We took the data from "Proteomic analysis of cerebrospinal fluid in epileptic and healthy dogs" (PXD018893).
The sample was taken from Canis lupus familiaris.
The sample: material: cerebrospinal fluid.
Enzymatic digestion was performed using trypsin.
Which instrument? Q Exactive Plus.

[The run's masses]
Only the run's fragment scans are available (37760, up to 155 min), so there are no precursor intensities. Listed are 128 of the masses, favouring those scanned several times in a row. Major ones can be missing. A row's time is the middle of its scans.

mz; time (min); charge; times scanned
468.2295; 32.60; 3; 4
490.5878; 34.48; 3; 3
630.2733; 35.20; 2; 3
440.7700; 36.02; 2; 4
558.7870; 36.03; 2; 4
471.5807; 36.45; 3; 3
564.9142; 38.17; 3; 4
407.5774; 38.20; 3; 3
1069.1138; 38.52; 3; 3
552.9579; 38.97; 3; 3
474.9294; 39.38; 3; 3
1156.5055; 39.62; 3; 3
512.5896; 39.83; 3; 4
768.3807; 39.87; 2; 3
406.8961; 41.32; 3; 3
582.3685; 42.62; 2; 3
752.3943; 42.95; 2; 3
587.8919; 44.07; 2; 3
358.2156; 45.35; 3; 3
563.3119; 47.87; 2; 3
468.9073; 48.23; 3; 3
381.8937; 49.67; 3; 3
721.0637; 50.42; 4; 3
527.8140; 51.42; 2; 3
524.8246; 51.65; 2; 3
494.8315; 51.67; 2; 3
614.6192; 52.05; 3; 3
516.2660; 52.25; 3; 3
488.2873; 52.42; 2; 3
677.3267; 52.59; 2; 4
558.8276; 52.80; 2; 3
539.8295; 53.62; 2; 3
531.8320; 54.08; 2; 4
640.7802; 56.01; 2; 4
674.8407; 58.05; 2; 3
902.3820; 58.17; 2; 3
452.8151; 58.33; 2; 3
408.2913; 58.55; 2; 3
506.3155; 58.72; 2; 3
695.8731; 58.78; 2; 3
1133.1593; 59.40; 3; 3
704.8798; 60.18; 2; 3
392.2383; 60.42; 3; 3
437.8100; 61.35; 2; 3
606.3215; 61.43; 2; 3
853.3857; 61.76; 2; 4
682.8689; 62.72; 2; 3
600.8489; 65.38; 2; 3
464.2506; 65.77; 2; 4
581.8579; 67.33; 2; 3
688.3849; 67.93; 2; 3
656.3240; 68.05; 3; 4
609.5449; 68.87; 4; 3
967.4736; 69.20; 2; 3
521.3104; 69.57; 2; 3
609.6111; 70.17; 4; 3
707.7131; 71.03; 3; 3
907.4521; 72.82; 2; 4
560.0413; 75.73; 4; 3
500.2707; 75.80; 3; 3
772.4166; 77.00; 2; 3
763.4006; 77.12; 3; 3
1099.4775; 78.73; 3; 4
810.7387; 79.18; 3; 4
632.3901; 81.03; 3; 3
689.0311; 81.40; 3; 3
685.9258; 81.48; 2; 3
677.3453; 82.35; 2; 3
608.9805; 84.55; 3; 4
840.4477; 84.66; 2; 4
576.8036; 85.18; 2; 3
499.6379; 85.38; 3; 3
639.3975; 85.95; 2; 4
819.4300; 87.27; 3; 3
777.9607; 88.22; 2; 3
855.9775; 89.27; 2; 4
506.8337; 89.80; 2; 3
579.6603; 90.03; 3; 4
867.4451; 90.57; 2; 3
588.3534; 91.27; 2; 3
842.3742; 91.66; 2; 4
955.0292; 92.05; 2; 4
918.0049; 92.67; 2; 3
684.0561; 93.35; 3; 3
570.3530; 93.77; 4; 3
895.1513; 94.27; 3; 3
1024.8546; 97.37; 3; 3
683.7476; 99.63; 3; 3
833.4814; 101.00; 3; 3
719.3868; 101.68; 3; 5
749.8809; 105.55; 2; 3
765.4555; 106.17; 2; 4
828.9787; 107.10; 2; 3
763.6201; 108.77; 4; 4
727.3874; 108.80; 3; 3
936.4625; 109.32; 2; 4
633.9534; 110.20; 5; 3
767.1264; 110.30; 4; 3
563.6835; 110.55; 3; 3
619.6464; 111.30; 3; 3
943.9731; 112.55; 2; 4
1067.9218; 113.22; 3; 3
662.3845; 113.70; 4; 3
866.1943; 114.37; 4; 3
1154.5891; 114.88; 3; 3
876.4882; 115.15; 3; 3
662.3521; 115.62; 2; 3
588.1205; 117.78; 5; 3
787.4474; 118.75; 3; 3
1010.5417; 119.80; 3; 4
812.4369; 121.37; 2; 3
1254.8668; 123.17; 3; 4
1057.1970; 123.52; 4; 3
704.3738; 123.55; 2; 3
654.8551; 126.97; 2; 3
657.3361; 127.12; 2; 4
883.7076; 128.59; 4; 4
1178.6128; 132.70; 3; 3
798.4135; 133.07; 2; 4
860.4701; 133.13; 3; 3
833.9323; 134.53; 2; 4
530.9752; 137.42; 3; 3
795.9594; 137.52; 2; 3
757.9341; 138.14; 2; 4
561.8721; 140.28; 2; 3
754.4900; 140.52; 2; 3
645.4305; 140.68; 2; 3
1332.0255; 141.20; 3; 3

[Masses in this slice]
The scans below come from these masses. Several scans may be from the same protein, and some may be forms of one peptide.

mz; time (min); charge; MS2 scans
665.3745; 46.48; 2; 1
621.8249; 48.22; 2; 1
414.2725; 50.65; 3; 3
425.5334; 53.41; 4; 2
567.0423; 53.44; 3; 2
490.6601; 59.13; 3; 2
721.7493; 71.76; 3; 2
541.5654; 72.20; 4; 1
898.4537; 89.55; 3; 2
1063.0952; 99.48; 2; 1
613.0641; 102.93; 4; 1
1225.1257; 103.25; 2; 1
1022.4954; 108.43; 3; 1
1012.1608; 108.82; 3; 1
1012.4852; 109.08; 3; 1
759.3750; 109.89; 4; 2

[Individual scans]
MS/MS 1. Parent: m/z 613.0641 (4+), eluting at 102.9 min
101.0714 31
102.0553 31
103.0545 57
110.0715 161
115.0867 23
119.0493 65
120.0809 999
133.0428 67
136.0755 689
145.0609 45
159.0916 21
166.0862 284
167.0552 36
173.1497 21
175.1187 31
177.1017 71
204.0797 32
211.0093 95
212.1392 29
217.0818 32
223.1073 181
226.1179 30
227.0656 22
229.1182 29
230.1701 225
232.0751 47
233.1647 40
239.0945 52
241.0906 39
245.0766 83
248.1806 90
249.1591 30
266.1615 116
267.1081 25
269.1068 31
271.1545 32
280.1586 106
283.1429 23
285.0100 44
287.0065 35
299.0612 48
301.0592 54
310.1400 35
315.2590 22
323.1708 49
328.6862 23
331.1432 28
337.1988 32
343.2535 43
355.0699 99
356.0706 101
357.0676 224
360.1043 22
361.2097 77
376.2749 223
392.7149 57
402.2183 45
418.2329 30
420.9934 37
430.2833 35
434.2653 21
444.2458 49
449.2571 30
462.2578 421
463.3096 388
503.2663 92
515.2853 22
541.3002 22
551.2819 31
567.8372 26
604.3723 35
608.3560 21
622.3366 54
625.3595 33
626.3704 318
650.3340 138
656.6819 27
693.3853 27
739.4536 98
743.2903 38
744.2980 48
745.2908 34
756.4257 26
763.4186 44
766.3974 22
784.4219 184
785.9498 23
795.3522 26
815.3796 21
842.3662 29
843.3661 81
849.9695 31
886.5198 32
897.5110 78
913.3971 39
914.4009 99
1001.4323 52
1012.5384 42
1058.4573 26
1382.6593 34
Interpretation: (+229.16)-MTPPQLDEDGSYFLYSK(+229.16) (confidence 99%)
From: a variant or close relative of Ig-like domain-containing protein (A0A8I3NT93)
Annotation: 101.07 Imm-Q; 102.06 Imm-E; 120.08 Imm-F; 136.08 Imm-Y; 145.06 GS internal; 217.08 DE-CO internal; 226.12 PQ internal; 227.07 DE-H2O internal; 229.12 LD internal; 230.17 whole tag; 245.08 DE internal; 323.17 PPQ internal; 360.10 DED internal; 361.21 b1; 376.27 y1; 434.27 a2; 444.25 b2-H2O; 462.26 b2; 463.31 y2; 541.30 b3-H2O; 551.28 PPQLD internal; 608.36 y3-H2O; 626.37 y3; 739.45 y4; 756.43 a5; 784.42 b5; 886.52 y5; 897.51 b6; 1012.54 b7

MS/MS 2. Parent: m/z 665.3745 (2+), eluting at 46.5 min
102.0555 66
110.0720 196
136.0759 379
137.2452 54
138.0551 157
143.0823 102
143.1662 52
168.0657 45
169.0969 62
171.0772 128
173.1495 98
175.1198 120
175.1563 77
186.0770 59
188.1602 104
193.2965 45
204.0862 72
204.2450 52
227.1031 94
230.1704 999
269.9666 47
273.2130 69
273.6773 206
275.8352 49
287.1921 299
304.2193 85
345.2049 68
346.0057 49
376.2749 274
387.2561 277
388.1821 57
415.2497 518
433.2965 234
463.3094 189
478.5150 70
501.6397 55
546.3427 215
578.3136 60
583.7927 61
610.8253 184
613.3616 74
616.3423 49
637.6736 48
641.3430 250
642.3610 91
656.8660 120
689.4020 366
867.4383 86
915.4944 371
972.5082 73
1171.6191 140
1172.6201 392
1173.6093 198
Interpretation: (+229.16)-GQPEPESK(+229.16) (confidence 95%)
From: a variant or close relative of Ig-like domain-containing protein (A0A8I3NT93)
Annotation: 102.06 Imm-E; 230.17 whole tag; 287.19 b1; 345.20 y4++; 376.27 y1; 387.26 a2; 415.25 b2; 463.31 y2; 641.34 b4; 656.87 p-NH3++; 689.40 y4; 867.44 b6; 915.49 y6

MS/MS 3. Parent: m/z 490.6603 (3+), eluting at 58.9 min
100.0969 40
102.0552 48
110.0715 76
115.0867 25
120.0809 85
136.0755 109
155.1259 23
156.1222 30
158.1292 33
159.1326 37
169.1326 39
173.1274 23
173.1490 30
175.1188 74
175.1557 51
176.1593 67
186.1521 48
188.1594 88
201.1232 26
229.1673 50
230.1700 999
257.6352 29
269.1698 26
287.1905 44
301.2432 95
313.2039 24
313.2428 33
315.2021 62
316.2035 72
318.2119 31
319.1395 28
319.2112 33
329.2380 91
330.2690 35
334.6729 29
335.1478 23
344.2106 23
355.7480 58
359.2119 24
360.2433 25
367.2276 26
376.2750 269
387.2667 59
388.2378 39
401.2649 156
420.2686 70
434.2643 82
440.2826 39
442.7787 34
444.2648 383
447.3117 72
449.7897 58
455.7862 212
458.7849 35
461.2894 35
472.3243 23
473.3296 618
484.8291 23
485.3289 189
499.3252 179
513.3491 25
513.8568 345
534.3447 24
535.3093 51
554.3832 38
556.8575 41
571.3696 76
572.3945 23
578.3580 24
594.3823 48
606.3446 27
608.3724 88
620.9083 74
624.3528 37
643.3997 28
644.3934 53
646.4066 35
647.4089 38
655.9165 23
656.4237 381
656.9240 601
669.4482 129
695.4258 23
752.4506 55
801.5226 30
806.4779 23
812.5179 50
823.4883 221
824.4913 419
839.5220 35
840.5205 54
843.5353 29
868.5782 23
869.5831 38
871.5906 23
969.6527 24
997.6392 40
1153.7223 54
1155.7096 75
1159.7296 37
Interpretation: (+229.16)-VDK(+229.16)PVPK(+229.16) (confidence 99%)
From: a variant or close relative of Ig-like domain-containing protein (A0A8I3NT93)
Annotation: 230.17 whole tag; 301.24 a1; 329.24 b1; 376.28 y1; 401.26 b3++; 444.26 b2; 449.79 b4++; 473.33 y2; 499.33 b5++; 513.86 y5++; 554.38 y3-H2O; 571.37 y6++; 572.39 y3; 669.45 y4; 801.52 b3; 969.65 a5; 997.64 b5

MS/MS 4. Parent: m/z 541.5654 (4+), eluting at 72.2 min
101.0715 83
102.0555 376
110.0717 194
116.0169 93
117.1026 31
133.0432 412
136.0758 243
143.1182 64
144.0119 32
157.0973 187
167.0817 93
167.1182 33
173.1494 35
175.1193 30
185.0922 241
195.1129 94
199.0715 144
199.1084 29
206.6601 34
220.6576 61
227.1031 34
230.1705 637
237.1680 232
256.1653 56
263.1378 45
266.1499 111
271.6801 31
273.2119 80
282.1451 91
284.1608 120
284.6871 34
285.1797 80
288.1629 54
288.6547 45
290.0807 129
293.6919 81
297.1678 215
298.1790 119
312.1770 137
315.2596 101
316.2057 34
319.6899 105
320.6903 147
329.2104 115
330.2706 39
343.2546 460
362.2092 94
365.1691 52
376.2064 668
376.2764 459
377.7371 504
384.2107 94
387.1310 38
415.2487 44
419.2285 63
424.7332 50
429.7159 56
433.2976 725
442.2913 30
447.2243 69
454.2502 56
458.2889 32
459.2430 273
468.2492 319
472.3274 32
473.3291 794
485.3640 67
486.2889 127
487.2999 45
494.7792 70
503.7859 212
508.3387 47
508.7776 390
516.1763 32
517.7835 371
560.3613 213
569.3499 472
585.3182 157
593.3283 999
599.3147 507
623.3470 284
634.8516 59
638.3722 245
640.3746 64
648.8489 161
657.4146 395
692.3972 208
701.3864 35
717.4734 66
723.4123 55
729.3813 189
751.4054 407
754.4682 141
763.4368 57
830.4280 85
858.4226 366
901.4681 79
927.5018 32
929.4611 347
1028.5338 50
Interpretation: (+229.16)-GQAHQPSVYVLPPSPK(+229.16) (confidence 99%)
From: a variant or close relative of Ig-like domain-containing protein (A0A8I3NT93)
Annotation: 101.07 Imm-Q; 110.07 Imm-H; 136.08 Imm-Y; 157.10 PS-CO internal; 167.08 PS-H2O internal; 167.12 PP-CO internal; 185.09 PS internal; 195.11 PP internal; 230.17 whole tag; 237.17 y2++; 263.14 VY internal; 266.15 PSV-H2O internal; 271.68 y3-H2O++; 282.15 PPS internal; 284.16 PSV internal; 312.18 b4++; 329.21 y4++; 362.21 VYV internal; 376.21 b5++; 376.28 y1; 377.74 y5++; 415.25 b2; 424.73 b6++; 447.22 PSVY internal; 458.29 a3; 459.24 b7-H2O++; 468.25 b7++; 473.33 y2; 486.29 b3; 508.78 b8-H2O++; 517.78 b8++; 560.36 y3; 599.31 b9++; 623.35 b4; 648.85 b10++; 657.41 y4; 723.41 a5; 751.41 b5; 754.47 y5

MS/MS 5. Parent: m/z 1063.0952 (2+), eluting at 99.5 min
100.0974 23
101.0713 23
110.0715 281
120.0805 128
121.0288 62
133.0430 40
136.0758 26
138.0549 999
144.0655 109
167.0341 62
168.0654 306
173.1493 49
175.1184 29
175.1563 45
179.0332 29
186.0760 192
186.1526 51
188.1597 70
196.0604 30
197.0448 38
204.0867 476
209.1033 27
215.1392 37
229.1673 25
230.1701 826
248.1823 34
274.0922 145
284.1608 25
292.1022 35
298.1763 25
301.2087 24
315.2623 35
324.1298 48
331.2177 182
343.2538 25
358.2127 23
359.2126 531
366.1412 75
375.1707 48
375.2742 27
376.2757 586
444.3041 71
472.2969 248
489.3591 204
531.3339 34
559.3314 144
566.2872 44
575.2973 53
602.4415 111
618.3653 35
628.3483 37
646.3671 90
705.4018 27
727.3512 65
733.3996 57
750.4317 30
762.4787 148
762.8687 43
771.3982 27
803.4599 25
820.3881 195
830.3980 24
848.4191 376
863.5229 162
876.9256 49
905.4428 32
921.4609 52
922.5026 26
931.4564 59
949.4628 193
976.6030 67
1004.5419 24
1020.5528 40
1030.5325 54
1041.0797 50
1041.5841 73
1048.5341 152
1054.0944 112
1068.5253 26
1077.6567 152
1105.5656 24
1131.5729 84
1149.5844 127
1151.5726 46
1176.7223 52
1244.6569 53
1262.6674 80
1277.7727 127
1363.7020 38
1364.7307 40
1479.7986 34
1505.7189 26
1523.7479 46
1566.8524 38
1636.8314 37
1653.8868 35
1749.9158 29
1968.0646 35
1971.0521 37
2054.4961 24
Interpretation: (+229.16)-ELSSSDTVTLTC(+57.02)LIK(+229.16) (confidence 99%)
From: a variant or close relative of Ig-like domain-containing protein (A0A8I3NT93)
Annotation: 133.04 Imm-C(cam); 215.14 TL internal; 230.17 whole tag; 331.22 a1; 359.21 b1; 375.17 LTC(+57.02) internal; 376.28 y1; 444.30 a2; 472.30 b2; 489.36 y2; 531.33 a3; 559.33 b3; 602.44 y3; 618.37 a4; 628.35 b4-H2O; 646.37 b4; 705.40 a5; 733.40 b5; 762.48 y4; 848.42 b6; 863.52 y5; 931.46 b7-H2O; 949.46 b7; 976.60 y6; 1030.53 b8-H2O; 1048.53 b8; 1054.09 p-H2O++; 1077.66 y7; 1131.57 b9-H2O; 1149.58 b9; 1176.72 y8; 1244.66 b10-H2O; 1262.67 b10; 1277.77 y9; 1363.70 b11; 1505.72 b12-H2O; 1523.75 b12; 1566.85 y12; 1636.83 b13; 1653.89 y13; 1749.92 b14

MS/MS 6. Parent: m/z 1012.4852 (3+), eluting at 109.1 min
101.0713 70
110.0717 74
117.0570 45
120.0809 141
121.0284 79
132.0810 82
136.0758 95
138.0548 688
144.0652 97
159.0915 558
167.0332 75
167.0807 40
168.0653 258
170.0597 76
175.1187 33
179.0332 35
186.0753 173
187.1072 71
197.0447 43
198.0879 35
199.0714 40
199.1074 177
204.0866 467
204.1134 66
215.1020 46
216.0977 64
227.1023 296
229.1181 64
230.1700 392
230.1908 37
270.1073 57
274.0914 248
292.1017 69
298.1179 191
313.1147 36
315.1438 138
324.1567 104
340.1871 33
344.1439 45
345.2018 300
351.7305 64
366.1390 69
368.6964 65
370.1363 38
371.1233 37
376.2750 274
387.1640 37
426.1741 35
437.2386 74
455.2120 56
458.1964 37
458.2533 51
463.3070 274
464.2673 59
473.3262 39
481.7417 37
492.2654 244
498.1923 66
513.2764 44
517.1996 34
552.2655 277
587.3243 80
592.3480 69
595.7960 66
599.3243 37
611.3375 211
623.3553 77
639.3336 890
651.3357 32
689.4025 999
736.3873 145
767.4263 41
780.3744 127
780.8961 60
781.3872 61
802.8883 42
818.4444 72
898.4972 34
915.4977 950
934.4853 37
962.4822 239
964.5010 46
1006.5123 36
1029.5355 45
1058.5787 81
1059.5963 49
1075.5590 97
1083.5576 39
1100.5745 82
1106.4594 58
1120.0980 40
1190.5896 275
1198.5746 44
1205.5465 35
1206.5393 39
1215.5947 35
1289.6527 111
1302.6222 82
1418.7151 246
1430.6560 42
Interpretation: (+229.16)-DFFPPEIDVEWQSN(+0.98)GQPEPESK(+229.16) isolated at M+1 (confidence 45%); else (+229.16)-DFFPPEIDVEWQ(+0.98)SN(+0.98)GQPEPESK(+229.16) (confidence 40%)
From: a variant or close relative of Ig-like domain-containing protein (A0A8I3NT93)
Annotation, assuming the first: 101.07 Imm-Q; 120.08 Imm-F; 159.09 Imm-W; 187.11 DV-CO internal; 198.09 QS-H2O internal; 199.11 PE-CO internal; 215.10 DV internal; 216.10 QS internal; 227.10 PE internal; 229.12 ID internal; 230.17 whole tag; 315.14 WQ internal; 324.16 PPE internal; 340.19 PEI internal; 344.14 DVE internal; 345.20 b1; 376.28 y1; 437.24 PPEI internal; 455.21 PEID internal; 458.25 y6++; 463.31 y2; 464.27 a2; 492.27 b2; 513.28 y7-H2O++; 517.20 WQSN(+0.98) internal; 552.27 PPEID internal; 592.35 y3; 611.34 a3; 639.33 b3; 651.34 PPEIDV internal; 689.40 y4; 736.39 b4; 818.44 y5; 915.50 y6; 934.49 a6; 962.48 b6; 1075.56 b7; 1083.56 y8-NH3; 1100.57 y8; 1190.59 b8; 1198.57 y19++; 1215.59 y9; 1289.65 b9; 1302.62 y10; 1418.72 b10

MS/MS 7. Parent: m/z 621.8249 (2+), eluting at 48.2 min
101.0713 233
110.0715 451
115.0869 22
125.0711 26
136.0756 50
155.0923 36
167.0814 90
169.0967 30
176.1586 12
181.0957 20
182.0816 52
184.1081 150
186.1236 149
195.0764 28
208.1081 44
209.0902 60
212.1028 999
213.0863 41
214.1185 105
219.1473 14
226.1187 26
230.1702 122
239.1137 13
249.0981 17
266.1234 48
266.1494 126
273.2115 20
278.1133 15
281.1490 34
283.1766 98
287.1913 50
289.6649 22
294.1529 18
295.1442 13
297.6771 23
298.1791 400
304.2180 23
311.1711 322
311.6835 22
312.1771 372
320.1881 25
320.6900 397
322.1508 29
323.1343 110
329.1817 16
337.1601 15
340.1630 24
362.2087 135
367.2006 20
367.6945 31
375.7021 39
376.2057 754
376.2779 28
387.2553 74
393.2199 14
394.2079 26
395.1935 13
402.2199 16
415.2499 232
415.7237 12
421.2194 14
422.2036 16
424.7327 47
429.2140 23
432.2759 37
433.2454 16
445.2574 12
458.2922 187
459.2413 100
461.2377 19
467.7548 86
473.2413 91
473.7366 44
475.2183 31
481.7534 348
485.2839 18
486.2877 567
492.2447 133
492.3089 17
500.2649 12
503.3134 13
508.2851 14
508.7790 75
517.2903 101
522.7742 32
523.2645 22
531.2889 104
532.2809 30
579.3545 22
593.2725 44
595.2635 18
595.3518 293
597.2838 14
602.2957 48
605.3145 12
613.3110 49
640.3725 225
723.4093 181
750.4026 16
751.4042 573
Interpretation: (+229.16)-GQAHQPNVY (confidence 99%)
From: a variant or close relative of Ig-like domain-containing protein (A0A8I3NT93)
Annotation: 101.07 Imm-Q; 110.07 Imm-H; 136.08 Imm-Y; 182.08 y1; 184.11 PN-CO internal; 186.12 NV-CO internal; 212.10 PN internal; 214.12 NV internal; 226.12 QP internal; 230.17 whole tag; 266.12 HQ internal; 281.15 y2; 287.19 b1; 311.17 PNV internal; 312.18 b4++; 337.16 QAH internal; 340.16 QPN internal; 367.20 b5-H2O++; 367.69 b5-NH3++; 376.21 b5++; 387.26 a2; 395.19 y3; 415.25 b2; 415.72 b6-H2O++; 424.73 b6++; 458.29 a3; 473.24 b7-NH3++; 475.22 y4-NH3; 481.75 b7++; 486.29 b3; 492.24 y4; 522.77 b8-NH3++; 531.29 b8++; 613.31 p-NH3++; 723.41 a5; 751.40 b5

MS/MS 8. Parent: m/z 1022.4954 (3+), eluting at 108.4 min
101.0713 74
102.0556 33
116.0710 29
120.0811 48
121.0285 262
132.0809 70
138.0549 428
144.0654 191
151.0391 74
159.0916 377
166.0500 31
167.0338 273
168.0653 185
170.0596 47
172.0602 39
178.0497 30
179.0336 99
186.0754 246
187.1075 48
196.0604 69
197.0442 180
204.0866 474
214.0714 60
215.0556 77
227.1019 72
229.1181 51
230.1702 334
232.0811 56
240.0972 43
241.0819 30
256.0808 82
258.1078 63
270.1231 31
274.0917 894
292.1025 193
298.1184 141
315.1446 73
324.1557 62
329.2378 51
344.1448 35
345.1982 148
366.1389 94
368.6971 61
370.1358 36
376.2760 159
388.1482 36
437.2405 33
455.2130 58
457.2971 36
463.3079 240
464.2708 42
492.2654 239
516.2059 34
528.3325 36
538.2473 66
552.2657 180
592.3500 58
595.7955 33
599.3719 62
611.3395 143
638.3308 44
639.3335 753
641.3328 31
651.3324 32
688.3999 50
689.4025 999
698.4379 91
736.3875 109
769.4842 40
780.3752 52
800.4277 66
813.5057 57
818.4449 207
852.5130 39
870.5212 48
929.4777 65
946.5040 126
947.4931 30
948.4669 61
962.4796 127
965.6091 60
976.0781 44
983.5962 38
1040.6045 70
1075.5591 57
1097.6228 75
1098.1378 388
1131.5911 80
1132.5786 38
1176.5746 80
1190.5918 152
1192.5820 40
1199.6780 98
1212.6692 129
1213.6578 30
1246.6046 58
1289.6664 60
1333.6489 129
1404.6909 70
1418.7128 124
Interpretation: (+229.16)-DFFPPEIDVEWQSN(+0.98)GQQEPESK(+229.16) (confidence 99%)
From: a variant or close relative of Ig-like domain-containing protein (A0A8I3NT93)
Annotation: 101.07 Imm-Q; 102.06 Imm-E; 120.08 Imm-F; 159.09 Imm-W; 230.17 whole tag; 324.16 PPE internal; 344.14 DVE internal; 345.20 b1; 376.28 y1; 388.15 QSN(+0.98)G internal; 437.24 PPEI internal; 455.21 PEID internal; 463.31 y2; 464.27 a2; 492.27 b2; 552.27 PPEID internal; 592.35 y3; 611.34 a3; 639.33 b3; 651.33 PPEIDV internal; 689.40 y4; 736.39 b4; 800.43 y5-H2O; 818.44 y5; 929.48 y6-NH3; 946.50 y6; 962.48 b6; 1075.56 b7; 1131.59 y8; 1190.59 b8; 1246.60 y9; 1289.67 b9; 1333.65 y10; 1418.71 b10

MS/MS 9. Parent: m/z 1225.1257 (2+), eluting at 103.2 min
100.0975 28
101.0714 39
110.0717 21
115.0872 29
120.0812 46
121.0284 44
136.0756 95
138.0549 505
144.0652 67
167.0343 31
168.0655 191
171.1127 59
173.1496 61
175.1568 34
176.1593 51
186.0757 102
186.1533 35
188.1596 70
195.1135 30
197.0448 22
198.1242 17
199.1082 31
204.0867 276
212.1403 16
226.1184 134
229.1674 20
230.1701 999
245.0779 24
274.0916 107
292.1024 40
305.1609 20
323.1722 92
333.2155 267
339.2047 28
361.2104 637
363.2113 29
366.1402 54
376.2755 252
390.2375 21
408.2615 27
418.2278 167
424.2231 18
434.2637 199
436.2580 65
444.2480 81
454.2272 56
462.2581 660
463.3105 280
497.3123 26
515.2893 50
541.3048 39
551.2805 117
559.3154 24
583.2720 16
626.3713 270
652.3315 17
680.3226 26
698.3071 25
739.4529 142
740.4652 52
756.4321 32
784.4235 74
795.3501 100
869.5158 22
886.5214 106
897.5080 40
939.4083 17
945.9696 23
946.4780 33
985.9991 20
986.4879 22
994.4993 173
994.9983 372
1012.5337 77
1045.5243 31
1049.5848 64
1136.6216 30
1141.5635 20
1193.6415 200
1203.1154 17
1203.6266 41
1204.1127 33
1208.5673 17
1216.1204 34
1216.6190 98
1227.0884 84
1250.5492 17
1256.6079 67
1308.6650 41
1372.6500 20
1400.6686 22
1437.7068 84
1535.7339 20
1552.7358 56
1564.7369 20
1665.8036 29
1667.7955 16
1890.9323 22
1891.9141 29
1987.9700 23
The same neutral mass as scan 1, at another charge and at about the same time. Recurring here: that scan's b5, b6, b7, y1, y2, y3, y4 and y5.
Interpretation: (+229.16)-MTPPQLDEDGSYFLYSK(+229.16) (confidence 99%)
From: a variant or close relative of Ig-like domain-containing protein (A0A8I3NT93)
Annotation: 101.07 Imm-Q; 120.08 Imm-F; 136.08 Imm-Y; 171.11 TP-CO internal; 195.11 PP internal; 198.12 PQ-CO internal; 199.11 TP internal; 226.12 PQ internal; 230.17 whole tag; 245.08 DE internal; 323.17 PPQ internal; 333.22 a1; 339.20 PQL internal; 361.21 b1; 376.28 y1; 424.22 YFL internal; 434.26 a2; 436.26 PPQL internal; 444.25 b2-H2O; 454.23 PQLD internal; 462.26 b2; 463.31 y2; 541.30 b3-H2O; 551.28 PPQLD internal; 559.32 b3; 583.27 PQLDE internal; 626.37 y3; 680.32 PPQLDE internal; 739.45 y4; 756.43 a5; 784.42 b5; 869.52 a6; 886.52 y5; 897.51 b6; 945.97 y14++; 946.48 y14++ 13C; 994.50 y15++; 995.00 y15++ 13C; 1012.53 b7; 1049.58 y6; 1136.62 y7; 1141.56 b8; 1193.64 y8; 1216.12 p-H2O++; 1216.62 p-NH3++; 1256.61 b9; 1308.67 y9; 1400.67 b11; 1437.71 y10; 1552.74 y11; 1665.80 y12; 1890.93 y14; 1987.97 y15

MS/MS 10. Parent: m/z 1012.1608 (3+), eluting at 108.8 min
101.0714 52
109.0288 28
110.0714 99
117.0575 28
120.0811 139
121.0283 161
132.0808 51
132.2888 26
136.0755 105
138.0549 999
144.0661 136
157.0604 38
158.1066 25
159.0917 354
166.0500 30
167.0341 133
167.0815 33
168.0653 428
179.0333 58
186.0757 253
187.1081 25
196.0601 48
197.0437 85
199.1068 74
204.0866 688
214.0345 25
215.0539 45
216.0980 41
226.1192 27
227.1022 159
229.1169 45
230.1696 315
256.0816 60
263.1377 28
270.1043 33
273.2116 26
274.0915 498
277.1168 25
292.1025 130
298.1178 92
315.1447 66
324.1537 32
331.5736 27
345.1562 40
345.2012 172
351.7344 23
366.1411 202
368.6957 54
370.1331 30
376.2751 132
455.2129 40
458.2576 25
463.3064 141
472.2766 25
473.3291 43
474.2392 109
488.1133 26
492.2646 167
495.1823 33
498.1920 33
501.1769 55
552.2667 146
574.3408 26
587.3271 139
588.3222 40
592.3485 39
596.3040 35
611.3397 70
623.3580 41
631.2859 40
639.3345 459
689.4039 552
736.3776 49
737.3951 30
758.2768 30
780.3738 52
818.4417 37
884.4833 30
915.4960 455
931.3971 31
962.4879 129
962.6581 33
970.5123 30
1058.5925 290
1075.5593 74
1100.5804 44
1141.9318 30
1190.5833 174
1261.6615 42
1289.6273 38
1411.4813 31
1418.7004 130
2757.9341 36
Against scan 2, this peptide measures about 1704.73 Da heavier. Shared peaks include that scan's y1, y2, y4 and y6.
Interpretation: (+229.16)-DFFPPEIDVEWQSN(+0.98)GQPEPESK(+229.16) (confidence 85%); else (+229.16)-DFFPPEIDVEWQ(+0.98)SNGQPEPESK(+229.16) (confidence 5%)
From: a variant or close relative of Ig-like domain-containing protein (A0A8I3NT93)
Annotation, assuming the first: 101.07 Imm-Q; 120.08 Imm-F; 159.09 Imm-W; 230.17 whole tag; 324.15 PPE internal; 345.20 b1; 376.28 y1; 455.21 PEID internal; 458.26 y6++; 463.31 y2; 492.26 b2; 552.27 PPEID internal; 574.34 y3-H2O; 592.35 y3; 611.34 a3; 639.33 b3; 689.40 y4; 736.38 b4; 818.44 y5; 915.50 y6; 962.49 b6; 1075.56 b7; 1100.58 y8; 1190.58 b8; 1418.70 b10

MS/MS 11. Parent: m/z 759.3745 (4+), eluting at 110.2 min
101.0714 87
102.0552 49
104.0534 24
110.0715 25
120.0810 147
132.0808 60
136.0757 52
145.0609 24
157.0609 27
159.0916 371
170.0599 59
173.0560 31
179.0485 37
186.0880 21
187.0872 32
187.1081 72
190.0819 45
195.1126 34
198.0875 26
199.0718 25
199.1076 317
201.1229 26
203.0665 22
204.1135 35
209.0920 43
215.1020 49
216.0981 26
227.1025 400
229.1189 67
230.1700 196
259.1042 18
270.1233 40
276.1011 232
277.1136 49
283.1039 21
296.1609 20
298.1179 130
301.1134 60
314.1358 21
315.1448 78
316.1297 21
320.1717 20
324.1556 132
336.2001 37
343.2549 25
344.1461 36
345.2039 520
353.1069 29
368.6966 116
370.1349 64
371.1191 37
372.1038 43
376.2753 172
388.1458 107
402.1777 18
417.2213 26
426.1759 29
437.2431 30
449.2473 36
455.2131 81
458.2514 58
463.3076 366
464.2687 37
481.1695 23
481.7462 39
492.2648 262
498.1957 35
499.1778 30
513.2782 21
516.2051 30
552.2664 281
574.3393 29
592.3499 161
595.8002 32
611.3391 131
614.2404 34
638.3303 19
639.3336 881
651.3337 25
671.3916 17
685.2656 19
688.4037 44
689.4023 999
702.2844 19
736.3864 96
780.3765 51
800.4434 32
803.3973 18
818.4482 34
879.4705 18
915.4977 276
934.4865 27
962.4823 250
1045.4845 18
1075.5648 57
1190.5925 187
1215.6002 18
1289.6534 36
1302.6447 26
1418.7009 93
The same neutral mass as scan 10, in a different charge state. Recurring here: scan 10's b10, y1, y2, y3, y4, y5, y6 and y6++.
Interpretation: (+229.16)-DFFPPEIDVEWQSN(+0.98)GQPEPESK(+229.16) (confidence 85%); else none of these (confidence 15%)
From: a variant or close relative of Ig-like domain-containing protein (A0A8I3NT93)
Annotation: 101.07 Imm-Q; 102.06 Imm-E; 120.08 Imm-F; 145.06 N(+0.98)G-CO internal; 159.09 Imm-W; 173.06 N(+0.98)G internal; 186.09 GQ internal; 187.11 DV-CO internal; 195.11 PP internal; 198.09 QS-H2O internal; 199.11 PE-CO internal; 201.12 ID-CO internal; 203.07 SN(+0.98) internal; 209.09 PE-H2O internal; 215.10 DV internal; 216.10 QS internal; 227.10 PE internal; 229.12 ID internal; 230.17 whole tag; 298.12 EW-H2O internal; 301.11 N(+0.98)GQ internal; 314.14 PES internal; 315.14 WQ internal; 316.13 EW internal; 324.16 PPE internal; 336.20 y4-H2O++; 344.15 DVE internal; 376.28 y1; 388.15 QSN(+0.98)G internal; 402.18 WQS internal; 449.25 y6-H2O++; 455.21 PEID internal; 458.25 y6++; 463.31 y2; 464.27 a2; 492.26 b2; 513.28 y7-H2O++; 552.27 PPEID internal; 574.34 y3-H2O; 592.35 y3; 611.34 a3; 639.33 b3; 651.33 PPEIDV internal; 671.39 y4-H2O; 689.40 y4; 736.39 b4; 818.45 y5; 915.50 y6; 934.49 a6; 962.48 b6; 1075.56 b7; 1190.59 b8; 1215.60 y9; 1289.65 b9; 1302.64 y10; 1418.70 b10

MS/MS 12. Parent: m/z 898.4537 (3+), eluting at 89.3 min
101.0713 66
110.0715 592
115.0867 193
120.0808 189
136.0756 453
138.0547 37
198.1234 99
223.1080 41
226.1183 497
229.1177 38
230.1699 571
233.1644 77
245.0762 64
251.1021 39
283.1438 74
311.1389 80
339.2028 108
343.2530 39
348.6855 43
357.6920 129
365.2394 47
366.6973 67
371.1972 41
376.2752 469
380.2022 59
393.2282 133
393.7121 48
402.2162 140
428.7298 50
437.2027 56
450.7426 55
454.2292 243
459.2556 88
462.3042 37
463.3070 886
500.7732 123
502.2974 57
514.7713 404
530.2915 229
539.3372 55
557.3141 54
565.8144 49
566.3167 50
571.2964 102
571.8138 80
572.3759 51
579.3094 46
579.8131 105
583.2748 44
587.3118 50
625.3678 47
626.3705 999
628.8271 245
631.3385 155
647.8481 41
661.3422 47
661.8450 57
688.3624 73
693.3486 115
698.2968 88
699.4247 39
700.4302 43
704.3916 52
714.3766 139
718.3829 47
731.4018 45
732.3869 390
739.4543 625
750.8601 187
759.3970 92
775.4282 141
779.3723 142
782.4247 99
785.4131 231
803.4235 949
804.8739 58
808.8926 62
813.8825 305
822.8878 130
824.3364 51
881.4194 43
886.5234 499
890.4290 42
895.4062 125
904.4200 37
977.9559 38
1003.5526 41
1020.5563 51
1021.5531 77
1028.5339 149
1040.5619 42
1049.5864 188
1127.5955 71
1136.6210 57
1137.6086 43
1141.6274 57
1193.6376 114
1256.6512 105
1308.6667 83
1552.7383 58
Interpretation: (+229.16)-YHTTAPQLDEDGSYFLYSK(+229.16) (confidence 99%)
From: a variant or close relative of Ig-like domain-containing protein (A0A8I3NT93)
Annotation: 101.07 Imm-Q; 110.07 Imm-H; 120.08 Imm-F; 136.08 Imm-Y; 198.12 PQ-CO internal; 223.11 SY-CO internal; 226.12 PQ internal; 229.12 LD internal; 230.17 whole tag; 245.08 DE internal; 251.10 SY internal; 283.14 YF-CO internal; 311.14 YF internal; 339.20 PQL internal; 357.69 b4-H2O++; 365.24 a1; 366.70 b4++; 376.28 y1; 402.22 b5++; 450.74 b6++; 454.23 PQLD internal; 463.31 y2; 502.30 a2; 514.77 b7++; 530.29 b2; 583.27 PQLDE internal; 626.37 y3; 628.83 b9++; 631.34 b3; 693.35 b10++; 698.30 PQLDED internal; 704.39 a4; 714.38 b4-H2O; 732.39 b4; 739.45 y4; 750.86 b11++; 775.43 a5; 779.37 b12++; 785.41 b5-H2O; 803.42 b5; 813.88 b13-H2O++; 822.89 b13++; 886.52 y5; 895.41 b14-H2O++; 904.42 b14++; 977.96 b15++; 1028.53 b7; 1049.59 y6; 1136.62 y7; 1141.63 b8; 1193.64 y8; 1256.65 b9; 1308.67 y9; 1552.74 y11

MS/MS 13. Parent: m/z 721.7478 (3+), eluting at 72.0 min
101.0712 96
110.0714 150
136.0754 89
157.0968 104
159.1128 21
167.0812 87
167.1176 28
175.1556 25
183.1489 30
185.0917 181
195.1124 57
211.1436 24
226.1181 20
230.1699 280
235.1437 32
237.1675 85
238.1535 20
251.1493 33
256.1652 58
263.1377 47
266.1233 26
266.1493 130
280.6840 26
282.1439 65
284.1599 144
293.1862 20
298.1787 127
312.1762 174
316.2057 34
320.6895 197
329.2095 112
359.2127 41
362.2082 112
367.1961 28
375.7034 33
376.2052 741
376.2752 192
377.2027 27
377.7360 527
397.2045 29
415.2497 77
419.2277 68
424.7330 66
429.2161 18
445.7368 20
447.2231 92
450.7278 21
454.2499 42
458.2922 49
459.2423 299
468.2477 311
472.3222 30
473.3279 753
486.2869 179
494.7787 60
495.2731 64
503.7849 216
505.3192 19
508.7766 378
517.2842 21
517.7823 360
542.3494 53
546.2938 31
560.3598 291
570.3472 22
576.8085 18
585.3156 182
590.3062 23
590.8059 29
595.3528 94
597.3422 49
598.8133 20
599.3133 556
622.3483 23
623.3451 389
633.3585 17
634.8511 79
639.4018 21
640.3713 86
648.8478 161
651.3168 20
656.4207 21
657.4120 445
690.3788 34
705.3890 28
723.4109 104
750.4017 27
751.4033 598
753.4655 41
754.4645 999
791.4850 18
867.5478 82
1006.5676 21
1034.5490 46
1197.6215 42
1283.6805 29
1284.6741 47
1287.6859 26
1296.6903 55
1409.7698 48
The same neutral mass as scan 4, in a different charge state and at about the same time. The peaks in common include scan 4's y1, y2, y2++, y3, y4, y4++, y5 and y5++.
Interpretation: (+229.16)-GQAHQPSVYVLPPSPK(+229.16) (confidence 99%)
From: a variant or close relative of Ig-like domain-containing protein (A0A8I3NT93)
Annotation: 101.07 Imm-Q; 110.07 Imm-H; 136.08 Imm-Y; 157.10 PS-CO internal; 167.08 PS-H2O internal; 167.12 PP-CO internal; 183.15 LP-CO internal; 185.09 PS internal; 195.11 PP internal; 211.14 LP internal; 226.12 QP internal; 230.17 whole tag; 235.14 VY-CO internal; 237.17 y2++; 263.14 VY internal; 266.12 HQ internal; 266.15 PSV-H2O internal; 280.68 y3++; 282.14 PPS internal; 284.16 PSV internal; 312.18 b4++; 329.21 y4++; 362.21 VYV internal; 367.20 b5-H2O++; 376.21 b5++; 376.28 y1; 377.74 y5++; 415.25 b2; 424.73 b6++; 447.22 PSVY internal; 458.29 a3; 459.24 b7-H2O++; 468.25 b7++; 473.33 y2; 486.29 b3; 508.78 b8-H2O++; 517.78 b8++; 542.35 y3-H2O; 546.29 PSVYV internal; 560.36 y3; 590.31 b9-H2O++; 590.81 b9-NH3++; 595.35 a4; 599.31 b9++; 623.35 b4; 639.40 y4-H2O; 648.85 b10++; 657.41 y4; 705.39 b11++; 723.41 a5; 751.40 b5; 754.46 y5; 867.55 y6; 1006.57 a8; 1034.55 b8; 1197.62 b9; 1296.69 b10; 1409.77 b11

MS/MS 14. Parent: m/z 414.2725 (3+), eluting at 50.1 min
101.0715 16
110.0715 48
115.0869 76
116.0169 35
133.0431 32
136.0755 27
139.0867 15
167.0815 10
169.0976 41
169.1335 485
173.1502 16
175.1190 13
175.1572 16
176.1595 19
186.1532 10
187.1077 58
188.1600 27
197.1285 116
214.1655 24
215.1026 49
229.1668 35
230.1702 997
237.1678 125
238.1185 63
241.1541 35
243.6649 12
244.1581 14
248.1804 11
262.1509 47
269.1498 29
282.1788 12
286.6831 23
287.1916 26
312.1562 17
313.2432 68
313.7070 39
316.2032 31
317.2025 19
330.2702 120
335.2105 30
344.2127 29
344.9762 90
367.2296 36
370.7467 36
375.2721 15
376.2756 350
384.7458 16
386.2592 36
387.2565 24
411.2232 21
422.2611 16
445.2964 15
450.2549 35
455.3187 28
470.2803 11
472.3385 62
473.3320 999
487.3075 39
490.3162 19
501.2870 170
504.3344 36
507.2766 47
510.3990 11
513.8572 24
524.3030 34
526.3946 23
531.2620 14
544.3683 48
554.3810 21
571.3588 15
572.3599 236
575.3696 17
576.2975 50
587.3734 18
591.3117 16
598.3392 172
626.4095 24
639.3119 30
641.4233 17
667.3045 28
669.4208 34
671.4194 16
Compared with scan 3, this peptide measures about 229.16 Da lighter. Shared peaks include that scan's y1, y2 and y5++. Moved by the same mass, divided by the ion's charge: that scan's b2 to 215.10, b3 to 572.36, b3++ to 286.68, b4++ to 335.21, b5++ to 384.75.
Interpretation: VDK(+229.16)PVPK(+229.16) (confidence 85%); else none of these (confidence 15%)
From: a variant or close relative of Ig-like domain-containing protein (A0A8I3NT93)
Annotation: 187.11 a2; 215.10 b2; 230.17 whole tag; 237.17 y2++; 286.68 b3++; 335.21 b4++; 376.28 y1; 384.75 b5++; 455.32 y2-H2O; 473.33 y2; 513.86 y5++; 544.37 a3; 572.36 b3

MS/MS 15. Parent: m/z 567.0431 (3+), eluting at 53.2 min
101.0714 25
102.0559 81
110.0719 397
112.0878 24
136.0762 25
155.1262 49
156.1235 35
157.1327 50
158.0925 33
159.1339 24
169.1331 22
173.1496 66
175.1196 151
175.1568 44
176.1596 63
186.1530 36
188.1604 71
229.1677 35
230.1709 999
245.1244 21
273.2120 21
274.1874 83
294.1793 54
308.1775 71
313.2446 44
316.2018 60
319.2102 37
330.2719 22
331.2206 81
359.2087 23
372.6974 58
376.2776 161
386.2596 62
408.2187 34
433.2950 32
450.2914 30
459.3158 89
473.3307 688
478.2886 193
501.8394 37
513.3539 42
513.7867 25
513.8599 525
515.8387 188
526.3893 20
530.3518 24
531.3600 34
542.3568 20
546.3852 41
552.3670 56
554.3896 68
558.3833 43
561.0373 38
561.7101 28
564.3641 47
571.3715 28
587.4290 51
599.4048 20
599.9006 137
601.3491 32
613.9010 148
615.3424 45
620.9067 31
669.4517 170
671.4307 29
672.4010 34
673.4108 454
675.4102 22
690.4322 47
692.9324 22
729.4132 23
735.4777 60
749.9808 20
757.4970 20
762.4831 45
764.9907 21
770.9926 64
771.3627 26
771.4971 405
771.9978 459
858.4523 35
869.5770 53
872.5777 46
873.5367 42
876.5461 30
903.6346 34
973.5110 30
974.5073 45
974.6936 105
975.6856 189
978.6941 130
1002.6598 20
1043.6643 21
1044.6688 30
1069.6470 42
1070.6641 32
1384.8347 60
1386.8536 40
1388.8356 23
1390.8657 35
Relative to scan 3, this peptide measures about 229.15 Da heavier. Recurring here: scan 3's y1, y2, y4, y5++ and y6++. Shifted by that mass, divided by the ion's charge: that scan's b1 to 558.38 (b3 here), b2 to 673.41 (b4 here), b3++ to 515.84 (b5++ here), b4++ to 564.36 (b6++ here), b5++ to 613.90 (b7++ here).
Interpretation: TK(+229.16)VDK(+229.16)PVPK(+229.16) (confidence 99%)
From: a variant or close relative of Ig-like domain-containing protein (A0A8I3NT93)
Annotation: 230.17 whole tag; 376.28 y1; 459.32 b2; 473.33 y2; 513.86 y5++; 515.84 b5++; 554.39 y3-H2O; 558.38 b3; 561.04 p-H2O+++; 564.36 b6++; 571.37 y6++; 613.90 b7++; 620.91 y7++; 669.45 y4; 673.41 b4

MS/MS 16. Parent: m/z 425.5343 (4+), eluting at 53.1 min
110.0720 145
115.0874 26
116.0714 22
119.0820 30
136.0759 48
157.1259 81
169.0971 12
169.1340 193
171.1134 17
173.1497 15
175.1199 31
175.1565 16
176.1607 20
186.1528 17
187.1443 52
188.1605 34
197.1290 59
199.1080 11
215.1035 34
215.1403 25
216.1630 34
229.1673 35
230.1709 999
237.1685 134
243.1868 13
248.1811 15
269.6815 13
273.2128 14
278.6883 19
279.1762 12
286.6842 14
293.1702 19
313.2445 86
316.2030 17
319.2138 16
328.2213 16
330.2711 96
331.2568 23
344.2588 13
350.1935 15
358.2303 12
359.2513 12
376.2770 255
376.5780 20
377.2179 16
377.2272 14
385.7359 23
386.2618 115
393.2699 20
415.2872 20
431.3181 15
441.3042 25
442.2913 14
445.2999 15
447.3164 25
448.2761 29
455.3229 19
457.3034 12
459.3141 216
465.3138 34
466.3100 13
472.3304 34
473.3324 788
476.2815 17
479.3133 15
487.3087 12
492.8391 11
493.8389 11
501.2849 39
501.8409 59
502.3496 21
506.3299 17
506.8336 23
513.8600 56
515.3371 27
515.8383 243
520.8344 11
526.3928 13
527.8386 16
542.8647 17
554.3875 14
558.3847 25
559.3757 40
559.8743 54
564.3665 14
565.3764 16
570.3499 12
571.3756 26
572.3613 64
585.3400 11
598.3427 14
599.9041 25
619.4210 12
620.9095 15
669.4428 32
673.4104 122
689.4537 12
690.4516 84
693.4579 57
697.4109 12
Same neutral mass as scan 15, in a different charge state and at about the same time. The peaks in common include scan 15's b5++, b6++, y1, y2, y4, y5++, y6++ and y7++.
Interpretation: TK(+229.16)VDK(+229.16)PVPK(+229.16) (confidence 99%)
From: a variant or close relative of Ig-like domain-containing protein (A0A8I3NT93)
Annotation: 230.17 whole tag; 237.17 y2++; 359.25 y1-NH3; 376.28 y1; 376.58 b6+++; 431.32 a2; 441.30 b2-H2O; 442.29 b2-NH3; 455.32 y2-H2O; 459.31 b2; 473.33 y2; 506.83 b5-H2O++; 513.86 y5++; 515.84 b5++; 554.39 y3-H2O; 558.38 b3; 564.37 b6++; 570.35 DK(+229.16)P internal; 571.38 y6++; 572.36 K(+229.16)VD internal; 620.91 y7++; 669.44 y4; 673.41 b4

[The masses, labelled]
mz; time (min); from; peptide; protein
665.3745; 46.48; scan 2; (+229.16)-GQPEPESK(+229.16); a variant or close relative of Ig-like domain-containing protein (A0A8I3NT93)
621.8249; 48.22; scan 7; (+229.16)-GQAHQPNVY; a variant or close relative of Ig-like domain-containing protein (A0A8I3NT93)
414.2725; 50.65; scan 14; VDK(+229.16)PVPK(+229.16); a variant or close relative of Ig-like domain-containing protein (A0A8I3NT93)
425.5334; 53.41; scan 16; TK(+229.16)VDK(+229.16)PVPK(+229.16); a variant or close relative of Ig-like domain-containing protein (A0A8I3NT93)
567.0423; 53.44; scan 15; TK(+229.16)VDK(+229.16)PVPK(+229.16); a variant or close relative of Ig-like domain-containing protein (A0A8I3NT93)
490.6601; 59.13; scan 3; (+229.16)-VDK(+229.16)PVPK(+229.16); a variant or close relative of Ig-like domain-containing protein (A0A8I3NT93)
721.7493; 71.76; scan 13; (+229.16)-GQAHQPSVYVLPPSPK(+229.16); a variant or close relative of Ig-like domain-containing protein (A0A8I3NT93)
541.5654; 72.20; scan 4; (+229.16)-GQAHQPSVYVLPPSPK(+229.16); a variant or close relative of Ig-like domain-containing protein (A0A8I3NT93)
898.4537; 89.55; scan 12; (+229.16)-YHTTAPQLDEDGSYFLYSK(+229.16); a variant or close relative of Ig-like domain-containing protein (A0A8I3NT93)
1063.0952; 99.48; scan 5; (+229.16)-ELSSSDTVTLTC(+57.02)LIK(+229.16); a variant or close relative of Ig-like domain-containing protein (A0A8I3NT93)
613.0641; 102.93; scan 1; (+229.16)-MTPPQLDEDGSYFLYSK(+229.16); a variant or close relative of Ig-like domain-containing protein (A0A8I3NT93)
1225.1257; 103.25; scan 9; (+229.16)-MTPPQLDEDGSYFLYSK(+229.16); a variant or close relative of Ig-like domain-containing protein (A0A8I3NT93)
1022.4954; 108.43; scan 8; (+229.16)-DFFPPEIDVEWQSN(+0.98)GQQEPESK(+229.16); a variant or close relative of Ig-like domain-containing protein (A0A8I3NT93)
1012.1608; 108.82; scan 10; (+229.16)-DFFPPEIDVEWQSN(+0.98)GQPEPESK(+229.16); a variant or close relative of Ig-like domain-containing protein (A0A8I3NT93)
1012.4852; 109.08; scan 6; (+229.16)-DFFPPEIDVEWQSN(+0.98)GQPEPESK(+229.16) isolated at M+1 (uncertain); a variant or close relative of Ig-like domain-containing protein (A0A8I3NT93)
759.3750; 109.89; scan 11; (+229.16)-DFFPPEIDVEWQSN(+0.98)GQPEPESK(+229.16); a variant or close relative of Ig-like domain-containing protein (A0A8I3NT93)

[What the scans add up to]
- Scans 1, 2, 3, 4, 5, 6, 7, 8, 9, 10, 11, 12, 13, 14, 15 and 16: 10 peptides of Ig-like domain-containing protein (A0A8I3NT93) or of its close relatives.